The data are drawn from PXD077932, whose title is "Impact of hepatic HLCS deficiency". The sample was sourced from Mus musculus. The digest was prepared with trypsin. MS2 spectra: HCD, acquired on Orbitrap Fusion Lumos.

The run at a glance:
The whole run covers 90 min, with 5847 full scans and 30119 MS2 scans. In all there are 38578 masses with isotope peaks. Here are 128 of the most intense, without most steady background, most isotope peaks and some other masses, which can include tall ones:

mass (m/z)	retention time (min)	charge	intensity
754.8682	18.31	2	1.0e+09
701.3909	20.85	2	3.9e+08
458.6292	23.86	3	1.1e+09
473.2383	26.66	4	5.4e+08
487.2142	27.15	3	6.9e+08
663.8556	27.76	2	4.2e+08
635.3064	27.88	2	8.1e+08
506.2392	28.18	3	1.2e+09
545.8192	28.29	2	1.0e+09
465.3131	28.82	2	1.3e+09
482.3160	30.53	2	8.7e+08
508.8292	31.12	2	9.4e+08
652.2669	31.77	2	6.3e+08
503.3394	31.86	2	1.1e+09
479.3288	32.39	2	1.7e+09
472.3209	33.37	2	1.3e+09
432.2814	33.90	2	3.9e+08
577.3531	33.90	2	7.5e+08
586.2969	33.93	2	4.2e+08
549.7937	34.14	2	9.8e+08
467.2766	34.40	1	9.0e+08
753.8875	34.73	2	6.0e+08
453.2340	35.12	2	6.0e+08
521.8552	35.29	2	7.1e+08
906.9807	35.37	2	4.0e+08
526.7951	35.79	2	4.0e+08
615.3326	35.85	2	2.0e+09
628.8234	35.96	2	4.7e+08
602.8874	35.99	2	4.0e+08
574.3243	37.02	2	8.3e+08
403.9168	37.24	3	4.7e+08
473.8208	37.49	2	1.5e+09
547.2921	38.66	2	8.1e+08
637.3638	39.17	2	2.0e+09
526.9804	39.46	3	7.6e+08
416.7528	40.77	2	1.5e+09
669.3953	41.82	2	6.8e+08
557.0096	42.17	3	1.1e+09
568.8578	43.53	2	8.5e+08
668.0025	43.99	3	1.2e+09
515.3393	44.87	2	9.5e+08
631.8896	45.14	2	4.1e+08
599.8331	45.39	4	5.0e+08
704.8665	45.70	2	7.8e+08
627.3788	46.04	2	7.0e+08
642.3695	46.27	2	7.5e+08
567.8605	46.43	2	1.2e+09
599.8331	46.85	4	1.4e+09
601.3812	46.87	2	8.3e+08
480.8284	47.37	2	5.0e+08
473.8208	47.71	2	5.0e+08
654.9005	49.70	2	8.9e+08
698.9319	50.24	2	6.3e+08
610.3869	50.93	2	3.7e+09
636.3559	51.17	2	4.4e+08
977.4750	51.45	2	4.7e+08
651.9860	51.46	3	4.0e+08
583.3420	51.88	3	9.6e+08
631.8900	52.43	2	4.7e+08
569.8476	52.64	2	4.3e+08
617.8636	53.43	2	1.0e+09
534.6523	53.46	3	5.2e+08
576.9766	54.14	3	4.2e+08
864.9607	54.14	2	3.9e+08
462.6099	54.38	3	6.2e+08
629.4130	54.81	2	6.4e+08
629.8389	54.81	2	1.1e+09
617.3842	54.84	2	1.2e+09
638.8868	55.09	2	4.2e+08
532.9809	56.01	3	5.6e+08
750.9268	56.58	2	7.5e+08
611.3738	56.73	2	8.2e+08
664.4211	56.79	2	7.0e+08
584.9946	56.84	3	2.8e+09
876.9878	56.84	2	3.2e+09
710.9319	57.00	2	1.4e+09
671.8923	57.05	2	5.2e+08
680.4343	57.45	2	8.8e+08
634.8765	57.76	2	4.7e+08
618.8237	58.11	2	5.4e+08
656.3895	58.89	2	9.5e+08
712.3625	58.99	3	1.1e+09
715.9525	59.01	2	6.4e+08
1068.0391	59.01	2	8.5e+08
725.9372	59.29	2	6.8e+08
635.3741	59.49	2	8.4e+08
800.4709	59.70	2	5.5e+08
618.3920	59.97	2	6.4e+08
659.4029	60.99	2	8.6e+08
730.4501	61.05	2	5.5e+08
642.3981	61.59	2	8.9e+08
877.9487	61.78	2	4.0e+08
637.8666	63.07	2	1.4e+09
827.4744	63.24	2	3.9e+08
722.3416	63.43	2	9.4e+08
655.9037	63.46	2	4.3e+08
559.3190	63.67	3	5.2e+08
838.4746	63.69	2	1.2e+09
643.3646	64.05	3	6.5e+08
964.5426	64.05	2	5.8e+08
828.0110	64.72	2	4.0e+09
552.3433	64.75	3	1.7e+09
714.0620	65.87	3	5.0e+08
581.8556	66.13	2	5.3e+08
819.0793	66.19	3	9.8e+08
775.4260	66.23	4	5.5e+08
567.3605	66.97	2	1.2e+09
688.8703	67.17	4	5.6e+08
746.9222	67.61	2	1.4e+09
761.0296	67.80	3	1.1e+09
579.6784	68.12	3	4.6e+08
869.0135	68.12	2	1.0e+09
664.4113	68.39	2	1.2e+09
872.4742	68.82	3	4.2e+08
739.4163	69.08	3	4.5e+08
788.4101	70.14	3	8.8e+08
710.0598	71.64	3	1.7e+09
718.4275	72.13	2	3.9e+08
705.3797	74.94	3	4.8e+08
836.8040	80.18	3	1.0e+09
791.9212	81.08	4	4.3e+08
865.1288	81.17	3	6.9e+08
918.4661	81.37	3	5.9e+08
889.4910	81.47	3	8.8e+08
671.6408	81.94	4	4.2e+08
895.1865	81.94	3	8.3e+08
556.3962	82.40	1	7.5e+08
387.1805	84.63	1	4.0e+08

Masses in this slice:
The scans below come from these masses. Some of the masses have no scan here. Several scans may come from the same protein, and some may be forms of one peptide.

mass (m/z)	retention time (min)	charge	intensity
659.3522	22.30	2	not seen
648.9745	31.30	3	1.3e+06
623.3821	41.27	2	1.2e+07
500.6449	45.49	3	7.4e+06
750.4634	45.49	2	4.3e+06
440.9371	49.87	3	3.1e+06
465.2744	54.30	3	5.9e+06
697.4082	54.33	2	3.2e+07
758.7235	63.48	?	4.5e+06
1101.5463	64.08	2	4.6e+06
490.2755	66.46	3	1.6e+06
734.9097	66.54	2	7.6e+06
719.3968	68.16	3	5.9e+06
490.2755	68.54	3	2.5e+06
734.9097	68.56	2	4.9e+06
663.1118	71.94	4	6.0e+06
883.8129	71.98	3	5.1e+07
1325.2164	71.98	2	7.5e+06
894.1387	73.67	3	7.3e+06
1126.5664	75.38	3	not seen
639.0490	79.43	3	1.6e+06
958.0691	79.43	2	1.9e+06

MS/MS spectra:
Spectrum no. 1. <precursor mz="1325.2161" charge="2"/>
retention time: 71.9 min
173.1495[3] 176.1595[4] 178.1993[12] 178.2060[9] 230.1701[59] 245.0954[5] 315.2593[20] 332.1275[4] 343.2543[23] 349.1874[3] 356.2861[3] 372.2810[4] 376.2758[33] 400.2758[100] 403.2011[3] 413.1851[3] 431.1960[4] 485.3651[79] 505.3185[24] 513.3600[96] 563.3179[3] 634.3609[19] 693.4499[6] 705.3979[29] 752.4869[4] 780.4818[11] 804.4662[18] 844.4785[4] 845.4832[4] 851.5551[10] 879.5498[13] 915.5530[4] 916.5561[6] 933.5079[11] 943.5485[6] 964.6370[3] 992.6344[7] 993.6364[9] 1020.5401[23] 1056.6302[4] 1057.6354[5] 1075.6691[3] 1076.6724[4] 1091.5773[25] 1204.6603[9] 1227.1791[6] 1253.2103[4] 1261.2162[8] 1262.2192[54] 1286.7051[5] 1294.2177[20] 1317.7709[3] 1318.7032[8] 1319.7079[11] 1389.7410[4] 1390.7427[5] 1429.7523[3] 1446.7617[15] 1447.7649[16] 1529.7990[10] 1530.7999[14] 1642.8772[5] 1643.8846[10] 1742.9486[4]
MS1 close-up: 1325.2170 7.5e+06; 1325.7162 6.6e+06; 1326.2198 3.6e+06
Suggested sequence: [TMT6plex]-LGIPM[Oxidation]SVLM[Oxidation]GANIASEVAEEK[TMT6plex], 99%
Source protein: Glycerol-3-phosphate dehydrogenase [NAD(+)], cytoplasmic (Gpd1, P13707)
Peak assignments:
ion	m/z
b2	400.2758
b3	513.3600
a3	485.3651
tag ion	230.1701
y1	376.2758
y4	705.3979
y8	1091.5773
y2	505.3185
y7	1020.5401
b1	343.2543
a1	315.2593
y3	634.3609
y5	804.4662
y12 isotope	1447.7649
y12	1446.7617
y13-CH4SO isotope	1530.7999
b7-CH4SO	879.5498
y6	933.5079
b6-CH4SO	780.4818
y10 isotope	1319.7079
y13-CH4SO	1529.7990
y14-CH4SO isotope	1643.8846
y9	1204.6603
y10	1318.7032
b8-CH4SO	992.6344
b7	943.5485
b5-CH4SO	693.4499
int. PM[Oxidation]	245.0954
y14-CH4SO	1642.8772
y11 isotope	1390.7427
a2	372.2810
int. PM[Oxidation]SV	431.1960
y11	1389.7410
b6	844.4785
b6 isotope	845.4832
int. PM[Oxidation]S	332.1275
a7	915.5530
b8	1056.6302

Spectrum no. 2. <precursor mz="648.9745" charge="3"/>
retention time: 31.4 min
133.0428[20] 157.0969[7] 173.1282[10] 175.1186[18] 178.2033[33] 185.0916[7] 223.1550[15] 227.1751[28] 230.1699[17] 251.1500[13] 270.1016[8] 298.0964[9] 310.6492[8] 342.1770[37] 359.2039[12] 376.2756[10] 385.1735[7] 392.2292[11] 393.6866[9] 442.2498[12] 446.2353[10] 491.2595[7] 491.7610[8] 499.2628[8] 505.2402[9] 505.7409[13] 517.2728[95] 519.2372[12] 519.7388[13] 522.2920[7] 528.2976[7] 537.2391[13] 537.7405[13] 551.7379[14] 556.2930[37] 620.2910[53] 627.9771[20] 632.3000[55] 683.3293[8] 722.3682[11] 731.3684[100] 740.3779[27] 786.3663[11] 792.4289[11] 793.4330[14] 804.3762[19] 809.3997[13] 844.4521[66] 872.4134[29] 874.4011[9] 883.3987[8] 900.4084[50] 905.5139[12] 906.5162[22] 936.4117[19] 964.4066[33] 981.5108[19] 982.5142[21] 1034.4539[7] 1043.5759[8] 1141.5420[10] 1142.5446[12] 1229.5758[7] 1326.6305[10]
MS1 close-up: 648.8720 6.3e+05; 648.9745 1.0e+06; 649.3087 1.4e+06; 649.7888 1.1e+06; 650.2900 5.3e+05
Suggested sequence: [TMT6plex]-M[Oxidation]ENPSC[Carbamidomethyl]HLVDASPSR, 99%
Source protein: UMP-CMP kinase 2, mitochondrial (Cmpk2, Q3U5Q7)
Peak assignments:
ion	m/z
y7	731.3684
y5	517.2728
y8	844.4521
y6	632.3000
b3	620.2910
b6-CH4SO	900.4084
y3-NH3	342.1770
b3-CH4SO	556.2930
b6	964.4066
b5-CH4SO	740.3779
y9 isotope	982.5142
imm. C(cam)	133.0428
y9	981.5108
b5	804.3762
a6	936.4117
y1	175.1186
tag ion	230.1699
int. HL-CO	223.1550
int. HL	251.1500
y3	359.2039
b2-CH4SO	442.2498
y10 isotope	1142.5446
b5-H2O	786.3663
y10	1141.5420
y4	446.2353
int. C[Carbamidomethyl]H	298.0964
y9 2+ isotope	491.7610
y5-H2O	499.2628
int. C[Carbamidomethyl]H-CO	270.1016
int. PS-CO	157.0969
int. PS	185.0916
y9 2+	491.2595

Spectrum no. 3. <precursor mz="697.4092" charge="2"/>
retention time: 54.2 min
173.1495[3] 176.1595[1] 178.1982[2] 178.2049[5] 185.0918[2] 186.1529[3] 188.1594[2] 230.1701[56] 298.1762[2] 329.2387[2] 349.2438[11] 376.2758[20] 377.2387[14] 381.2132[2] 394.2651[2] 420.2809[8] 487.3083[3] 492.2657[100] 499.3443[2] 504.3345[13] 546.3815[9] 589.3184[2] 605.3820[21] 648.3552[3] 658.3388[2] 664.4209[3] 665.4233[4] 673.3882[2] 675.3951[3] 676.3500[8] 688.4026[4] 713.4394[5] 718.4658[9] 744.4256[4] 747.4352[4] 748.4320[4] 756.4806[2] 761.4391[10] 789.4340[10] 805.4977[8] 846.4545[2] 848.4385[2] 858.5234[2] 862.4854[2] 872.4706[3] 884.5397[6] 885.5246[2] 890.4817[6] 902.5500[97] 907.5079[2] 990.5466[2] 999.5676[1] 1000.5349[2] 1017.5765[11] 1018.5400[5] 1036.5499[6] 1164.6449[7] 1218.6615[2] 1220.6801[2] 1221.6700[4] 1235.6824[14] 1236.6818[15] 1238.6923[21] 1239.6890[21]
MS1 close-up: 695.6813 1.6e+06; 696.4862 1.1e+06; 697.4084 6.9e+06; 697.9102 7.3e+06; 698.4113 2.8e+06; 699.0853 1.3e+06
Suggested sequence: [TMT6plex]-FDPSLTQK[TMT6plex], 99%
Source protein: Alpha-2-antiplasmin (Serpinf2, Q61247)
Peak assignments:
ion	m/z
b2	492.2657
y6	902.5500
tag ion	230.1701
y3	605.3820
y1	376.2758
b1	377.2387
y2	504.3345
y7	1017.5765
a1	349.2438
b5	789.4340
a5	761.4391
y4	718.4658
b4	676.3500
y5	805.4977
b6	890.4817
y6-H2O	884.5397
b7	1018.5400
p-H2O 2+	688.4026
a4	648.3552
b6-H2O	872.4706
y2-NH3	487.3083
y6-NH3	885.5246
b7-H2O	1000.5349
a6	862.4854
a7	990.5466
int. PS	185.0918
b3	589.3184
b4-H2O	658.3388
int. PSL	298.1762
y7-H2O	999.5676

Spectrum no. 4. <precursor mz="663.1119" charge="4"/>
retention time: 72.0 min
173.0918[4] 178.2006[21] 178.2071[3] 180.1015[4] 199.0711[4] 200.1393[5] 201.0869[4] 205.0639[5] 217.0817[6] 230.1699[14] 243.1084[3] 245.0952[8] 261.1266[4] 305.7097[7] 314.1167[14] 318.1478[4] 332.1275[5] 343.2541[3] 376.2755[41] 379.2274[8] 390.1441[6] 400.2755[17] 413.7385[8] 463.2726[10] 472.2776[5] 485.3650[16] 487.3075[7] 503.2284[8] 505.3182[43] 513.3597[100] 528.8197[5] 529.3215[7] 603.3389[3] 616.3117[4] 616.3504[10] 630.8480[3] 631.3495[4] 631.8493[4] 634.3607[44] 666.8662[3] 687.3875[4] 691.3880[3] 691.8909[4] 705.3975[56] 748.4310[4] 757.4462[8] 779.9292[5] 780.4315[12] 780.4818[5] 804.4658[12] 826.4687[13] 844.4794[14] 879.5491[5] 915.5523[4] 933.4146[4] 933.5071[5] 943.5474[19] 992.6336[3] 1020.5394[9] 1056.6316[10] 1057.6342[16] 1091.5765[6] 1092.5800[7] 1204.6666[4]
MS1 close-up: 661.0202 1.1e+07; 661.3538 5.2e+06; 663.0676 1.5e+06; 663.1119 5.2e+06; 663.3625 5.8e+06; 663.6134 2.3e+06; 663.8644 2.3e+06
Same neutral mass as scan 1, at another charge and at about the same time. Shared peaks include scan 1's y2, y3, y4, y5, y6, y7, y8 and y9.
Suggested sequence: [TMT6plex]-LGIPM[Oxidation]SVLM[Oxidation]GANIASEVAEEK[TMT6plex], 99%
Source protein: Glycerol-3-phosphate dehydrogenase [NAD(+)], cytoplasmic (Gpd1, P13707)
Peak assignments:
ion	m/z
b3	513.3597
y4	705.3975
y3	634.3607
y2	505.3182
y1	376.2755
b7	943.5474
b2	400.2755
a3	485.3650
tag ion	230.1699
b6	844.4794
int. PM[Oxidation]S-H2O	314.1167
b6-H2O	826.4687
y5	804.4658
b8	1056.6316
y3-H2O	616.3504
y7	1020.5394
b5	757.4462
int. PM[Oxidation]	245.0952
y8 isotope	1092.5800
y2-H2O	487.3075
int. SE	217.0817
y8	1091.5765
int. M[Oxidation]GAN	390.1441
b6-CH4SO	780.4818
int. M[Oxidation]G	205.0639
y6	933.5071
b7-CH4SO	879.5491
int. PM[Oxidation]S	332.1275
a7	915.5523
int. AE	201.0869
int. LM[Oxidation]	261.1266
int. AE-CO	173.0918
y9	1204.6666
y4-H2O	687.3875
int. SE-H2O	199.0711
int. LM[Oxidation]G	318.1478
b1	343.2541
b8-CH4SO	992.6336
int. GAN	243.1084

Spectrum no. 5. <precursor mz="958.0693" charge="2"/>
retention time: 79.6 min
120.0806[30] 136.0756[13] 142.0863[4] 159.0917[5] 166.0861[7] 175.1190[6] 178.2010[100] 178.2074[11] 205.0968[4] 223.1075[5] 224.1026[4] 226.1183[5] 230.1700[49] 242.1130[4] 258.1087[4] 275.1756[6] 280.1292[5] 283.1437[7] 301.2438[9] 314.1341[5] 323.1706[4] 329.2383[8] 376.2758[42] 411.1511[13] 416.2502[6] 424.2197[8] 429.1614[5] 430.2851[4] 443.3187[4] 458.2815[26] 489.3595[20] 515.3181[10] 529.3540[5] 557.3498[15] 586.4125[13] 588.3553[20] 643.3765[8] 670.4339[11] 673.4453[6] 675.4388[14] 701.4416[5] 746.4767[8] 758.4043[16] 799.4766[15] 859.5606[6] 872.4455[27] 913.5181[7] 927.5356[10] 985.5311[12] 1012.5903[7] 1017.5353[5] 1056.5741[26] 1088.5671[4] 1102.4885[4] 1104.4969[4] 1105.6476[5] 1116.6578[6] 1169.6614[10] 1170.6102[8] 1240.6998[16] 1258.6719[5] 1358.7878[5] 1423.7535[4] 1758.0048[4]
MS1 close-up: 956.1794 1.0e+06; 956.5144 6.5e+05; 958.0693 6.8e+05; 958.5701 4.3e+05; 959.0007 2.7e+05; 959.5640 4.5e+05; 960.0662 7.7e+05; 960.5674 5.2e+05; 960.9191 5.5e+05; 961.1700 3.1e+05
Suggested sequence: [TMT6plex]-VEVLEQELAWLK[TMT6plex], 99%
Source protein: Ethanolamine kinase 2 (Etnk2, A7MCT6)
Peak assignments:
ion	m/z
tag ion	230.1700
y1	376.2758
b7	1056.5741
b2	458.2815
y2	489.3595
b9	1240.6998
b3	557.3498
b5	799.4766
y3	675.4388
b4	670.4339
b8	1169.6614
b6	927.5356
a1	301.2438
b1	329.2383
y4	746.4767
y5	859.5606
y7	1116.6578
y9	1358.7878
imm. W	159.0917
a3	529.3540
a2	430.2851

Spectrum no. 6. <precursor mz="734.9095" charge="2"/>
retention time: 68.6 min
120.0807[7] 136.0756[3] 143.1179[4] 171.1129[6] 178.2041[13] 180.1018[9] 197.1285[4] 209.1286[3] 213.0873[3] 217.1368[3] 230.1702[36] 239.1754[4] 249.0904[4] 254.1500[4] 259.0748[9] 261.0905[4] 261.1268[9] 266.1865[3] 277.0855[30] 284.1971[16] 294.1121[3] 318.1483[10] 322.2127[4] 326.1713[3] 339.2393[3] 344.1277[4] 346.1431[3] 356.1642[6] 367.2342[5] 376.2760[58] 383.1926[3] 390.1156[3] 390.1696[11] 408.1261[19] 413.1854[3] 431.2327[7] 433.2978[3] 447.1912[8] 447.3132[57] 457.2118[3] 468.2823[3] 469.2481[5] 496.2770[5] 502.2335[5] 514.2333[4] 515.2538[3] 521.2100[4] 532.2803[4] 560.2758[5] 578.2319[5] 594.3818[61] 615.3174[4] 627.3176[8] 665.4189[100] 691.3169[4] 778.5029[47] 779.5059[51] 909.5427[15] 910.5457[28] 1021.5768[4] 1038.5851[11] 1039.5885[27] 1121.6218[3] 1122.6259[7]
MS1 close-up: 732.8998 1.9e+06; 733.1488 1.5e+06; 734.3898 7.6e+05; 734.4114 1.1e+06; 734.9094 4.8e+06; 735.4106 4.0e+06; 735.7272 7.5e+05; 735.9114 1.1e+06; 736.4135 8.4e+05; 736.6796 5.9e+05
Suggested sequence: LGLM[Oxidation]EMIAFAK[TMT6plex], 99%
Source protein: Glycerol-3-phosphate dehydrogenase [NAD(+)], cytoplasmic (Gpd1, P13707) (or a close relative)
Peak assignments:
ion	m/z
y4	665.4189
y3	594.3818
y1	376.2760
y2	447.3132
y5	778.5029
tag ion	230.1702
int. M[Oxidation]E	277.0855
int. M[Oxidation]EM	408.1261
b3	284.1971
y6	909.5427
int. LM[Oxidation]E	390.1696
y7	1038.5851
int. GLM[Oxidation]	318.1483
int. M[Oxidation]E-H2O	259.0748
int. LM[Oxidation]	261.1268
int. GLM[Oxidation]E	447.1912
b6-CH4SO	627.3176
imm. F	120.0807
b4	431.2327
b2	171.1129
b5-CH4SO	496.2770
b4-CH4SO	367.2342
b5	560.2758
int. M[Oxidation]E-CO	249.0904
int. EM	261.0905
a2	143.1179
b6	691.3169
int. LM[Oxidation]EM	521.2100
a5	532.2803
int. M[Oxidation]EM-H2O	390.1156
b3-H2O	266.1865
y8-CH4SO	1121.6218

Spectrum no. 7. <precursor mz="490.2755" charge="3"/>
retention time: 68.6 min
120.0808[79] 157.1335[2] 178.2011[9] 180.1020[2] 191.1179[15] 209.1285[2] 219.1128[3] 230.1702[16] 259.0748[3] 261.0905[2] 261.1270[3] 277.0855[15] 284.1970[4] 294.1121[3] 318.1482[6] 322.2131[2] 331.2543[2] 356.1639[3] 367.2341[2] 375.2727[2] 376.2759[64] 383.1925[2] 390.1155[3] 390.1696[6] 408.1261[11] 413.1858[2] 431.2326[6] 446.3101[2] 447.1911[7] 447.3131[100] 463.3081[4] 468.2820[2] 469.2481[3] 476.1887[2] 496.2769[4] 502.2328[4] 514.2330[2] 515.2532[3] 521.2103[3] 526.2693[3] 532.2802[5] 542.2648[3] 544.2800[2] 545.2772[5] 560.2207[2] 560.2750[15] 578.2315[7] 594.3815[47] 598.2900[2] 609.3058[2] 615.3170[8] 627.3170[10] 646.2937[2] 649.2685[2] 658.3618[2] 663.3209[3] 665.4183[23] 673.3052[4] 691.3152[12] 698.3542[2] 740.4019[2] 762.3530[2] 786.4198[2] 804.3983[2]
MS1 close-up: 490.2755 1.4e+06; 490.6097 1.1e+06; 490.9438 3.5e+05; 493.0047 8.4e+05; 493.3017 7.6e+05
Same neutral mass as scan 6, at another charge and at about the same time. Recurring here: scan 6's b3, b4, b5, b6, y1, y2, y3 and y4.
Suggested sequence: LGLM[Oxidation]EMIAFAK[TMT6plex], 95% or LGLMEM[Oxidation]IAFAK[TMT6plex], 5%
Source protein: Glycerol-3-phosphate dehydrogenase [NAD(+)], cytoplasmic (Gpd1, P13707) (or a close relative)
Peak assignments (best match):
ion	m/z
y2	447.3131
imm. F	120.0808
y1	376.2759
y3	594.3815
y4	665.4183
tag ion	230.1702
int. M[Oxidation]E	277.0855
int. AF-CO	191.1179
b5	560.2750
b6	691.3152
int. M[Oxidation]EM	408.1261
b6-CH4SO	627.3170
int. GLM[Oxidation]E	447.1911
int. LM[Oxidation]E	390.1696
int. GLM[Oxidation]	318.1482
b4	431.2326
a5	532.2802
b5-CH4SO	496.2769
b3	284.1970
b6-H2O	673.3052
int. LM[Oxidation]EM	521.2103
int. AF	219.1128
a6	663.3209
b5-H2O	542.2648
int. M[Oxidation]E-H2O	259.0748
int. M[Oxidation]EM-H2O	390.1155
int. LM[Oxidation]	261.1270
b7	804.3983
int. EM	261.0905
b4-CH4SO	367.2341
b7-CH4SO	740.4019

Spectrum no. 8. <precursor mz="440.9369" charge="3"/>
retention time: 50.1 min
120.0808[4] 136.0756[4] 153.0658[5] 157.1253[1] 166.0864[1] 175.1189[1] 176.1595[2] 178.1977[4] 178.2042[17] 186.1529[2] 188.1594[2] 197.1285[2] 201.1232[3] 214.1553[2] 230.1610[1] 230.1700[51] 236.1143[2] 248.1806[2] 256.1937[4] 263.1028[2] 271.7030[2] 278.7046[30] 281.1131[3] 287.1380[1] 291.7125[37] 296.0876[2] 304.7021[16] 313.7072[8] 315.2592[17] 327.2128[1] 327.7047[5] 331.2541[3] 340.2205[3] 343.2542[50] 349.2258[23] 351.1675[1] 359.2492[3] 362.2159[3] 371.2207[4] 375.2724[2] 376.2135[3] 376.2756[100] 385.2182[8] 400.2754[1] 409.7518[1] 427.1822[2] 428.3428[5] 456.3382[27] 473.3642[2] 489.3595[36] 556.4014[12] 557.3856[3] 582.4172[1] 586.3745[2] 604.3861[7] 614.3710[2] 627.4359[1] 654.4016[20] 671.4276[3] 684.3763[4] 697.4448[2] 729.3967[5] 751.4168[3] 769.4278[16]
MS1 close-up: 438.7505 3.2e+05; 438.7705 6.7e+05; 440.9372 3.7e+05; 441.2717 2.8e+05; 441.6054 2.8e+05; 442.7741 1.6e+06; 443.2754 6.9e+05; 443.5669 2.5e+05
Suggested sequence: [TMT6plex]-LLTDC[Carbamidomethyl]LK[TMT6plex], 90%
Source protein: Serine/threonine-protein kinase A-Raf (Araf, P04627)
Peak assignments:
ion	m/z
y1	376.2756
tag ion	230.1700
b1	343.2542
y2	489.3595
b2	456.3382
b4-H2O	654.4016
a1	315.2592
a2	428.3428
b3	557.3856
y1-NH3	359.2492

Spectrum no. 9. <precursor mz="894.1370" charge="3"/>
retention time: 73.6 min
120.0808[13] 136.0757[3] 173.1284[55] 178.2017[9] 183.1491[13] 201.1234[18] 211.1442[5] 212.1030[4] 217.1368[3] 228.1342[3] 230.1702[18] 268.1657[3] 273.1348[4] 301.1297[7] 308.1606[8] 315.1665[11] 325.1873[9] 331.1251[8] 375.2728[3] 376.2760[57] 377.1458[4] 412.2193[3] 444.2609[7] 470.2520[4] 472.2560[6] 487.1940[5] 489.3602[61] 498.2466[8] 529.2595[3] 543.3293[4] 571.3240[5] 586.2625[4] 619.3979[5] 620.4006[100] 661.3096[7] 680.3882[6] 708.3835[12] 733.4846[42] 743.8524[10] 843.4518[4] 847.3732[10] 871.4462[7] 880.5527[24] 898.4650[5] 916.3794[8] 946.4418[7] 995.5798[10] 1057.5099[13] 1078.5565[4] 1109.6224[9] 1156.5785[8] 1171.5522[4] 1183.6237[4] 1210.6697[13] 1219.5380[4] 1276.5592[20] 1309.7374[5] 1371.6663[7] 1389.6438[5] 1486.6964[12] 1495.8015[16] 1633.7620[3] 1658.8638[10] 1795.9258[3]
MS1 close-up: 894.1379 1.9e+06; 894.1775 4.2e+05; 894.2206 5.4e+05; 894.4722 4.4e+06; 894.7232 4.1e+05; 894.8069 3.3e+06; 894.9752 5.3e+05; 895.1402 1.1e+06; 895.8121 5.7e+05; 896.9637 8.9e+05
Suggested sequence: SINPLGGFVHYGEVTNDFIMLK[TMT6plex], 99%
Source protein: Large ribosomal subunit protein uL3 (Rpl3, P27659)
Peak assignments:
ion	m/z
y3	620.4006
y2	489.3602
y1	376.2760
a2	173.1284
y4	733.4846
y5	880.5527
tag ion	230.1702
b2	201.1234
y11	1495.8015
y8	1210.6697
imm. F	120.0808
int. PL-CO	183.1491
b3	315.1665
y6	995.5798
y12	1658.8638
y7	1109.6224
int. INP	325.1873
int. TND	331.1251
int. HY	301.1297
b13	1371.6663
int. PLGGF	472.2560
int. PLGGFV	571.3240
y13 2+	898.4650
y9	1309.7374
int. HYGE	487.1940
int. PL	211.1442
int. NP	212.1030
y19 2+	1183.6237
int. NDF	377.1458
y17 2+	1078.5565
int. HY-CO	273.1348
int. IN	228.1342
imm. Y	136.0757
y13	1795.9258
int. PLG	268.1657
b4	412.2193

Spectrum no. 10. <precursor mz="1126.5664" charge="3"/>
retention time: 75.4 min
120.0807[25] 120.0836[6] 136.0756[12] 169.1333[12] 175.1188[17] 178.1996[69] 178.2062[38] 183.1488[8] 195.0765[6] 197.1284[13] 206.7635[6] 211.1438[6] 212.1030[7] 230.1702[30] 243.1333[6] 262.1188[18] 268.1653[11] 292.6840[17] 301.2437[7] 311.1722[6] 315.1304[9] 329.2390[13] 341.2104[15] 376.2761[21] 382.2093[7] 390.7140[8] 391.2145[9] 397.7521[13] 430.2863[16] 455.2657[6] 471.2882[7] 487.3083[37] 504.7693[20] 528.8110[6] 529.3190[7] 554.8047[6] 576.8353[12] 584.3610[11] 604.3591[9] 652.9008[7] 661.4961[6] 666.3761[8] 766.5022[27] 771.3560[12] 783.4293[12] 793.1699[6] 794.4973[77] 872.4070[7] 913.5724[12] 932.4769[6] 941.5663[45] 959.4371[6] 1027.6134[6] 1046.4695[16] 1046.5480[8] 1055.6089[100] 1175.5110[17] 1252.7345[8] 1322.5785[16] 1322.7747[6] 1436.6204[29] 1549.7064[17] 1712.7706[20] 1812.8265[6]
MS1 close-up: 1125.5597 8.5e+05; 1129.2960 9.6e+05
Suggested sequence: [TMT6plex]-VTGPPIFNPVANEVYLNFESSTHC[Carbamidomethyl]LADR via the M+1 peak, 99%
Source protein: Cation-independent mannose-6-phosphate receptor (Igf2r, Q07113)
Peak assignments:
ion	m/z
b8	1055.6089
b6	794.4973
b7	941.5663
b3	487.3083
tag ion	230.1702
y12	1436.6204
a6	766.5022
imm. F	120.0807
y14	1712.7706
int. FN	262.1188
y13	1549.7064
y1	175.1188
y10	1175.5110
y9	1046.4695
b2	430.2863
y11	1322.5785
int. PV	197.1284
b1	329.2390
int. PV-CO	169.1333
y6	771.3560
a7	913.5724
imm. Y	136.0756
b4	584.3610
int. PVA	268.1653
int. ANE	315.1304
int. PI-CO	183.1488
int. NPVA	382.2093
y7	872.4070
a1	301.2437
int. NP	212.1030
int. PPIF	455.2657
int. NPV	311.1722
b11	1322.7747
y8	959.4371
a8	1027.6134
int. PI	211.1438

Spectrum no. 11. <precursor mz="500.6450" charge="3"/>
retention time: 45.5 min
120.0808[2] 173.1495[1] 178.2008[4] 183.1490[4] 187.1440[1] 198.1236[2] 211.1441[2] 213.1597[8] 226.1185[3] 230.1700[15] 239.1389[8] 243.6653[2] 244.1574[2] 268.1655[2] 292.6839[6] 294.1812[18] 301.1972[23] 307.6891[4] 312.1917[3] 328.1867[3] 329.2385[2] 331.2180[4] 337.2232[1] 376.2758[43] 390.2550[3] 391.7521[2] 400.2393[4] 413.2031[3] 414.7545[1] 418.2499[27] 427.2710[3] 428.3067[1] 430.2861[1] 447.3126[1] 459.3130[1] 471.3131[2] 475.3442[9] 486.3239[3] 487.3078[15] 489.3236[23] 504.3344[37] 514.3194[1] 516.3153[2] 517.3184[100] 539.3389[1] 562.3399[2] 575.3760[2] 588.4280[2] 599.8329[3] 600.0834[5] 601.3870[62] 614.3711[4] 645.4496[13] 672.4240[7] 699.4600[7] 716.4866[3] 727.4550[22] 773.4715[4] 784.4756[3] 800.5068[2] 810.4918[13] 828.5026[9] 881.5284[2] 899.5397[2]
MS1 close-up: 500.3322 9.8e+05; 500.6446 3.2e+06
Suggested sequence: [TMT6plex]-TSVPLTAPQK[TMT6plex], 99%
Source protein: Ganglioside GM2 activator (Gm2a, Q60648)
Peak assignments:
ion	m/z
b3	517.3184
y3	601.3870
y1	376.2758
y2	504.3344
b2	418.2499
a3	489.3236
y3 2+	301.1972
b5	727.4550
int. PLT-H2O	294.1812
tag ion	230.1700
y2-NH3	487.3078
b6-H2O	810.4918
b6	828.5026
y4	672.4240
a5	699.4600
y3-NH3 2+	292.6839
b4	614.3711
int. PL-CO	183.1490
b1	331.2180
y5	773.4715
b2-H2O	400.2393
a2	390.2550
int. PQ	226.1185
y2-H2O	486.3239
int. PLT	312.1917
int. PL	211.1441
y2-NH3 2+	244.1574
b7	899.5397
a6	800.5068
int. PQ-CO	198.1236
b7-H2O	881.5284

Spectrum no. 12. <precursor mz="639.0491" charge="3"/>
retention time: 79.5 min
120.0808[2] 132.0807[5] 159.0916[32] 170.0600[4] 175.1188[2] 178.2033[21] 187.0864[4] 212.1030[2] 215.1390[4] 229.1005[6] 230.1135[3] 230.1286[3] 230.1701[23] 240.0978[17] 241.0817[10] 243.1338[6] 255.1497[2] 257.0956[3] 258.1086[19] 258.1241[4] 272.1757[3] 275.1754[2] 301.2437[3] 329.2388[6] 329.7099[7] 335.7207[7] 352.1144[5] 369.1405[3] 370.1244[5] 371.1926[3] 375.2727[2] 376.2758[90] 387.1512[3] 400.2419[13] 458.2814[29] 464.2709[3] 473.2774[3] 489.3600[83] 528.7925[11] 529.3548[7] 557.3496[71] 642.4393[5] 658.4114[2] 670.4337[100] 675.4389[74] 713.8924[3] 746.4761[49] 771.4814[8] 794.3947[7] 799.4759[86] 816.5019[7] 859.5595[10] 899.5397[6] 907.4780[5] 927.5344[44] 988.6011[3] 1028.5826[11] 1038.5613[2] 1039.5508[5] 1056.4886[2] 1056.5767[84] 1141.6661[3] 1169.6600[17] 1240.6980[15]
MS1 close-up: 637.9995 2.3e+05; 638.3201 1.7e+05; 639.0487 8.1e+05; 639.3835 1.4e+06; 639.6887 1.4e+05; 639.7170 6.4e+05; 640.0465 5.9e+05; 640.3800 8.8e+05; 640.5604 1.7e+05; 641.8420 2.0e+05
Same neutral mass as scan 5, at another charge and at about the same time. The peaks in common include scan 5's b7, b8, b9, y1, y2, y3, y4 and y5.
Suggested sequence: [TMT6plex]-VEVLEQELAWLK[TMT6plex], 99%
Source protein: Ethanolamine kinase 2 (Etnk2, A7MCT6)
Peak assignments:
ion	m/z
b4	670.4337
y1	376.2758
b5	799.4759
b7	1056.5767
y2	489.3600
y3	675.4389
b3	557.3496
y4	746.4761
b6	927.5344
imm. W	159.0916
b2	458.2814
tag ion	230.1701
int. EQ	258.1086
b8	1169.6600
int. EQ-H2O	240.0978
b9	1240.6980
a7	1028.5826
y5	859.5595
a5	771.4814
y3-NH3 2+	329.7099
a3	529.3548
b1	329.2388
a6	899.5397
int. LE	243.1338
a4	642.4393
b7-NH3	1039.5508
int. AW	258.1241
int. LE-CO	215.1390
a1	301.2437
y6	988.6011
int. LEQ	371.1926
int. EQ-CO	230.1135
a8	1141.6661
int. EQE-H2O	369.1405
int. AW-CO	230.1286
int. EQE	387.1512
y3-NH3	658.4114
b7-H2O	1038.5613

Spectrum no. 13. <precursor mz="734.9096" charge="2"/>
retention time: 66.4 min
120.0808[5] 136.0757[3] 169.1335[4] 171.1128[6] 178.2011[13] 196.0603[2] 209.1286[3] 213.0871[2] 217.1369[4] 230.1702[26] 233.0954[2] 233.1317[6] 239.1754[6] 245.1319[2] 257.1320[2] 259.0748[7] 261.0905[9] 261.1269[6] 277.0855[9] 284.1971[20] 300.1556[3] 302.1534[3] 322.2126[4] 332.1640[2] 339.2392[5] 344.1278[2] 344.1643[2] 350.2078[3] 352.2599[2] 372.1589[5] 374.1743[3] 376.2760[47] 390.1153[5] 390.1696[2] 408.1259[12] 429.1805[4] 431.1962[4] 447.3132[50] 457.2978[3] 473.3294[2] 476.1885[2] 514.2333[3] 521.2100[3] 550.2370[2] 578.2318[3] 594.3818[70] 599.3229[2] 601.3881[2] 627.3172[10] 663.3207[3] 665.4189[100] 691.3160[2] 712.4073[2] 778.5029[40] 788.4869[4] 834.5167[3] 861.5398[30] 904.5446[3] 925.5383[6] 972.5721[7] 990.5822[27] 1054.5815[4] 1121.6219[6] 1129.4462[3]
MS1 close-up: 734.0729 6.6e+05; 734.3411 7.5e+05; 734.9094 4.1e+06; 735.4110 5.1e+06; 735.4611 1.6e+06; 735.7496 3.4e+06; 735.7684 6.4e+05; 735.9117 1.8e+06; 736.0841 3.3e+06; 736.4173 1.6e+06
Same neutral mass as scan 7, in a different charge state, but 2 min earlier. A modification may sit on another residue here, which would move the fragments between the two sites. Shared peaks include that scan's b3, b6, y1, y2, y3 and y4.
Suggested sequence: LGLMEM[Oxidation]IAFAK[TMT6plex], 99%
Source protein: Glycerol-3-phosphate dehydrogenase [NAD(+)], cytoplasmic (Gpd1, P13707) (or a close relative)
Peak assignments:
ion	m/z
y4	665.4189
y3	594.3818
y2	447.3132
y1	376.2760
y5	778.5029
y6-CH4SO	861.5398
y7-CH4SO	990.5822
tag ion	230.1702
b3	284.1971
int. MEM[Oxidation]	408.1259
b6-CH4SO	627.3172
int. ME	261.0905
int. EM[Oxidation]	277.0855
int. EM[Oxidation]-H2O	259.0748
y8-CH4SO	1121.6219
int. M[Oxidation]I	261.1269
y6	925.5383
b2	171.1128
int. M[Oxidation]I-CO	233.1317
imm. F	120.0808
int. EM[Oxidation]I-H2O	372.1589
int. MEM[Oxidation]-H2O	390.1153
int. LM-CO	217.1369
int. GLME	431.1962
y7	1054.5815
int. LME	374.1743
int. GLM	302.1534
int. LMEM[Oxidation]	521.2100
a6	663.3207
int. M[Oxidation]IA	332.1640
int. ME-CO	233.0954
int. EM[Oxidation]I	390.1696
int. LM	245.1319
b6	691.3160

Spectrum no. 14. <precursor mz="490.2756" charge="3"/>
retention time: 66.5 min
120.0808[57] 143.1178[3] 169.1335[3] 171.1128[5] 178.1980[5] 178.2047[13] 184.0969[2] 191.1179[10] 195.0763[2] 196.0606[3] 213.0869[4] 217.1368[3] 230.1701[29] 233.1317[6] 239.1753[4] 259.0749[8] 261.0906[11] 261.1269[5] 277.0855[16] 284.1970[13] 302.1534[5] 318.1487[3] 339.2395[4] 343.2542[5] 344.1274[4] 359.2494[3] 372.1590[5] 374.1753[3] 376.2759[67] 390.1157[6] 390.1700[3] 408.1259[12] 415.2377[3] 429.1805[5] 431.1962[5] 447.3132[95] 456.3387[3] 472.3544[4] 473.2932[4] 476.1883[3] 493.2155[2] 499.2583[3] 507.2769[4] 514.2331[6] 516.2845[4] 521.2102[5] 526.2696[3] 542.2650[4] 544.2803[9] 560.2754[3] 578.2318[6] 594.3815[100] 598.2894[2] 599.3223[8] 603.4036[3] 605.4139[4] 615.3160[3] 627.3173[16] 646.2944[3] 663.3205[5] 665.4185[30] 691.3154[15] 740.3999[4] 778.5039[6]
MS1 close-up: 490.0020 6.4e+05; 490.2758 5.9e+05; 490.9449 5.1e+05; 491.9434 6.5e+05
Same precursor as scan 7, but 2 min earlier. A modification may sit on another residue here, which would move the fragments between the two sites. Shared peaks include that scan's b3, b6, y1, y2, y3 and y4.
Suggested sequence: LGLMEM[Oxidation]IAFAK[TMT6plex], 95% or LGLM[Oxidation]EMIAFAK[TMT6plex], 5%
Source protein: Glycerol-3-phosphate dehydrogenase [NAD(+)], cytoplasmic (Gpd1, P13707) (or a close relative)
Peak assignments (best match):
ion	m/z
y3	594.3815
y2	447.3132
y1	376.2759
imm. F	120.0808
y4	665.4185
tag ion	230.1701
b6-CH4SO	627.3173
int. EM[Oxidation]	277.0855
b6	691.3154
b3	284.1970
int. MEM[Oxidation]	408.1259
int. ME	261.0906
b5	544.2803
int. EM[Oxidation]-H2O	259.0749
int. M[Oxidation]I-CO	233.1317
int. MEM[Oxidation]-H2O	390.1157
y5	778.5039
int. LMEM[Oxidation]	521.2102
int. GLME	431.1962
b2	171.1128
a6	663.3205
int. M[Oxidation]I	261.1269
int. EM[Oxidation]I-H2O	372.1590
int. GLM	302.1534
a5	516.2845
b7-CH4SO	740.3999
a2	143.1178
b5-H2O	526.2696
y1-NH3	359.2494
int. LME	374.1753
int. EM[Oxidation]I	390.1700
b4	415.2377

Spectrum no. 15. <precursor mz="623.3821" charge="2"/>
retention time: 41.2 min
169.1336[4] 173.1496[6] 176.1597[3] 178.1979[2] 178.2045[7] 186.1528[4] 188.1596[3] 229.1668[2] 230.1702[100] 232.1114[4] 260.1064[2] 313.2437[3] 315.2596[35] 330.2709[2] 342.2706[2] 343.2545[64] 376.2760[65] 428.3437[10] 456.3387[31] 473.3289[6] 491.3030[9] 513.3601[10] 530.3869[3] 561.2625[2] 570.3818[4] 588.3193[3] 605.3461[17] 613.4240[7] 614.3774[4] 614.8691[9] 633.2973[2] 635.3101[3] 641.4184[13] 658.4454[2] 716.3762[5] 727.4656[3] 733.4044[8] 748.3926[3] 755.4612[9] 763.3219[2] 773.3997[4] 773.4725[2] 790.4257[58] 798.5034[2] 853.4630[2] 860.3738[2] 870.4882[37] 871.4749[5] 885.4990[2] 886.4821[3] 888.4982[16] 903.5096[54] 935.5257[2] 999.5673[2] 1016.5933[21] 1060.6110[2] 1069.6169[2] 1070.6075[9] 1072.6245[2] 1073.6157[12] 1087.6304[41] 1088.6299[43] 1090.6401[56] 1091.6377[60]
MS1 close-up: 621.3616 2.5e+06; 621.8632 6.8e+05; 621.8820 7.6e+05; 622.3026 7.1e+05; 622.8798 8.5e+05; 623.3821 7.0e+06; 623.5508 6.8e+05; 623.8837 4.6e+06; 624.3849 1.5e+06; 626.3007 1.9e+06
Suggested sequence: [TMT6plex]-LIGQNDK[TMT6plex], 99%
Source protein: Alpha-2-antiplasmin (Serpinf2, Q61247)
Peak assignments:
ion	m/z
tag ion	230.1702
y1	376.2760
b1	343.2545
y5	790.4257
y6	903.5096
b6	870.4882
a1	315.2596
b2	456.3387
y3	605.3461
b4	641.4184
a2	428.3437
b3	513.3601
b5	755.4612
y2	491.3030
p-NH3 2+	614.8691
y4	733.4044
a4	613.4240
y4-NH3	716.3762
y5-NH3	773.3997
p-H2O 2+	614.3774
y6-NH3	886.4821
a5	727.4656
y3-NH3	588.3193
b6-NH3	853.4630
y6-H2O	885.4990

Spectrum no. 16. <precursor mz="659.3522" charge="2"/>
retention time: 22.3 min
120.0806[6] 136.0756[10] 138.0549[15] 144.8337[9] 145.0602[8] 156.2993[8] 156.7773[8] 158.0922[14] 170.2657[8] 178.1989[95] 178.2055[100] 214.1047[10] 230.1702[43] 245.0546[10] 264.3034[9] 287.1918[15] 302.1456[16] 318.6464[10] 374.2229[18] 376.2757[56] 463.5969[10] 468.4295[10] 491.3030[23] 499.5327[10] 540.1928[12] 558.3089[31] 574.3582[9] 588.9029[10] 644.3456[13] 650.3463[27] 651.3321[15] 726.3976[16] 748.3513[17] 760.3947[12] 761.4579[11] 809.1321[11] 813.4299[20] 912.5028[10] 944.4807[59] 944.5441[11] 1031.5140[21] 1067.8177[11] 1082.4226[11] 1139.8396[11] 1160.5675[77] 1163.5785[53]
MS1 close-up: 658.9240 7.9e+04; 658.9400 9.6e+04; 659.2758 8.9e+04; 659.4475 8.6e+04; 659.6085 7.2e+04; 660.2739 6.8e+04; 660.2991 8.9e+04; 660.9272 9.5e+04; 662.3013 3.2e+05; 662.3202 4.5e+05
Suggested sequence: [TMT6plex]-GSPSPASVSSGR, 99%
Source protein: Serine/threonine-protein kinase A-Raf (Araf, P04627)
Peak assignments:
ion	m/z
y10	944.4807
tag ion	230.1702
b4	558.3089
p-H2O 2+	650.3463
y11	1031.5140
b7	813.4299
b2	374.2229
b6	726.3976
y3-NH3	302.1456
b1	287.1918
y1-NH3	158.0922
y8	760.3947
b8	912.5028

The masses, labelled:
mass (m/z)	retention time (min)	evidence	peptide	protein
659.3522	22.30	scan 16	[TMT6plex]-GSPSPASVSSGR	Araf
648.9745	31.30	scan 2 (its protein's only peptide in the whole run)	[TMT6plex]-M[Oxidation]ENPSC[Carbamidomethyl]HLVDASPSR	Cmpk2 (rests on one peptide)
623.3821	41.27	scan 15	[TMT6plex]-LIGQNDK[TMT6plex]	Serpinf2
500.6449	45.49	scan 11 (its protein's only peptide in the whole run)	[TMT6plex]-TSVPLTAPQK[TMT6plex]	Gm2a (rests on one peptide)
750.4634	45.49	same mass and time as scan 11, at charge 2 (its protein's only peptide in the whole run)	[TMT6plex]-TSVPLTAPQK[TMT6plex]	Gm2a (rests on one peptide)
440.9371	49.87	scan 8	[TMT6plex]-LLTDC[Carbamidomethyl]LK[TMT6plex]	Araf
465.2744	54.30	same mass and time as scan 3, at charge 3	[TMT6plex]-FDPSLTQK[TMT6plex]	Serpinf2
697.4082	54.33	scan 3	[TMT6plex]-FDPSLTQK[TMT6plex]	Serpinf2
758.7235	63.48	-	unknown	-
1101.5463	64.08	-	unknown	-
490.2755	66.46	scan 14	LGLMEM[Oxidation]IAFAK[TMT6plex] (site uncertain)	Gpd1 (or a close relative)
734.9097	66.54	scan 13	LGLMEM[Oxidation]IAFAK[TMT6plex]	Gpd1 (or a close relative)
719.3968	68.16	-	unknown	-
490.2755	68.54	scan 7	LGLM[Oxidation]EMIAFAK[TMT6plex] (site uncertain)	Gpd1 (or a close relative)
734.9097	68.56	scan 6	LGLM[Oxidation]EMIAFAK[TMT6plex]	Gpd1 (or a close relative)
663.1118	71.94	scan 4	[TMT6plex]-LGIPM[Oxidation]SVLM[Oxidation]GANIASEVAEEK[TMT6plex]	Gpd1
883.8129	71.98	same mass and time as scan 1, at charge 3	[TMT6plex]-LGIPM[Oxidation]SVLM[Oxidation]GANIASEVAEEK[TMT6plex]	Gpd1
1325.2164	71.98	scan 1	[TMT6plex]-LGIPM[Oxidation]SVLM[Oxidation]GANIASEVAEEK[TMT6plex]	Gpd1
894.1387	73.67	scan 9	SINPLGGFVHYGEVTNDFIMLK[TMT6plex]	Rpl3
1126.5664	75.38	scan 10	[TMT6plex]-VTGPPIFNPVANEVYLNFESSTHC[Carbamidomethyl]LADR via the M+1 peak	Igf2r
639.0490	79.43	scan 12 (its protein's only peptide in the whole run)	[TMT6plex]-VEVLEQELAWLK[TMT6plex]	Etnk2 (rests on one peptide)
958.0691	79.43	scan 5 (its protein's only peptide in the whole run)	[TMT6plex]-VEVLEQELAWLK[TMT6plex]	Etnk2 (rests on one peptide)

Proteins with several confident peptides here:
- Scans 1, 4, 6, 7, 13 and 14: 2 peptides of Glycerol-3-phosphate dehydrogenase [NAD(+)], cytoplasmic (Gpd1, P13707). These scans cover residues 140-160 and 230-240 of its 349 residues. 1 of the peptides could also come from a close relative.
- Scans 3 and 15: 2 peptides of Alpha-2-antiplasmin (Serpinf2, Q61247). These scans cover residues 245-252 and 455-461 of its 491 residues.
- Scans 8 and 16: 2 peptides of Serine/threonine-protein kinase A-Raf (Araf, P04627). These scans cover residues 254-265 and 543-549 of its 604 residues.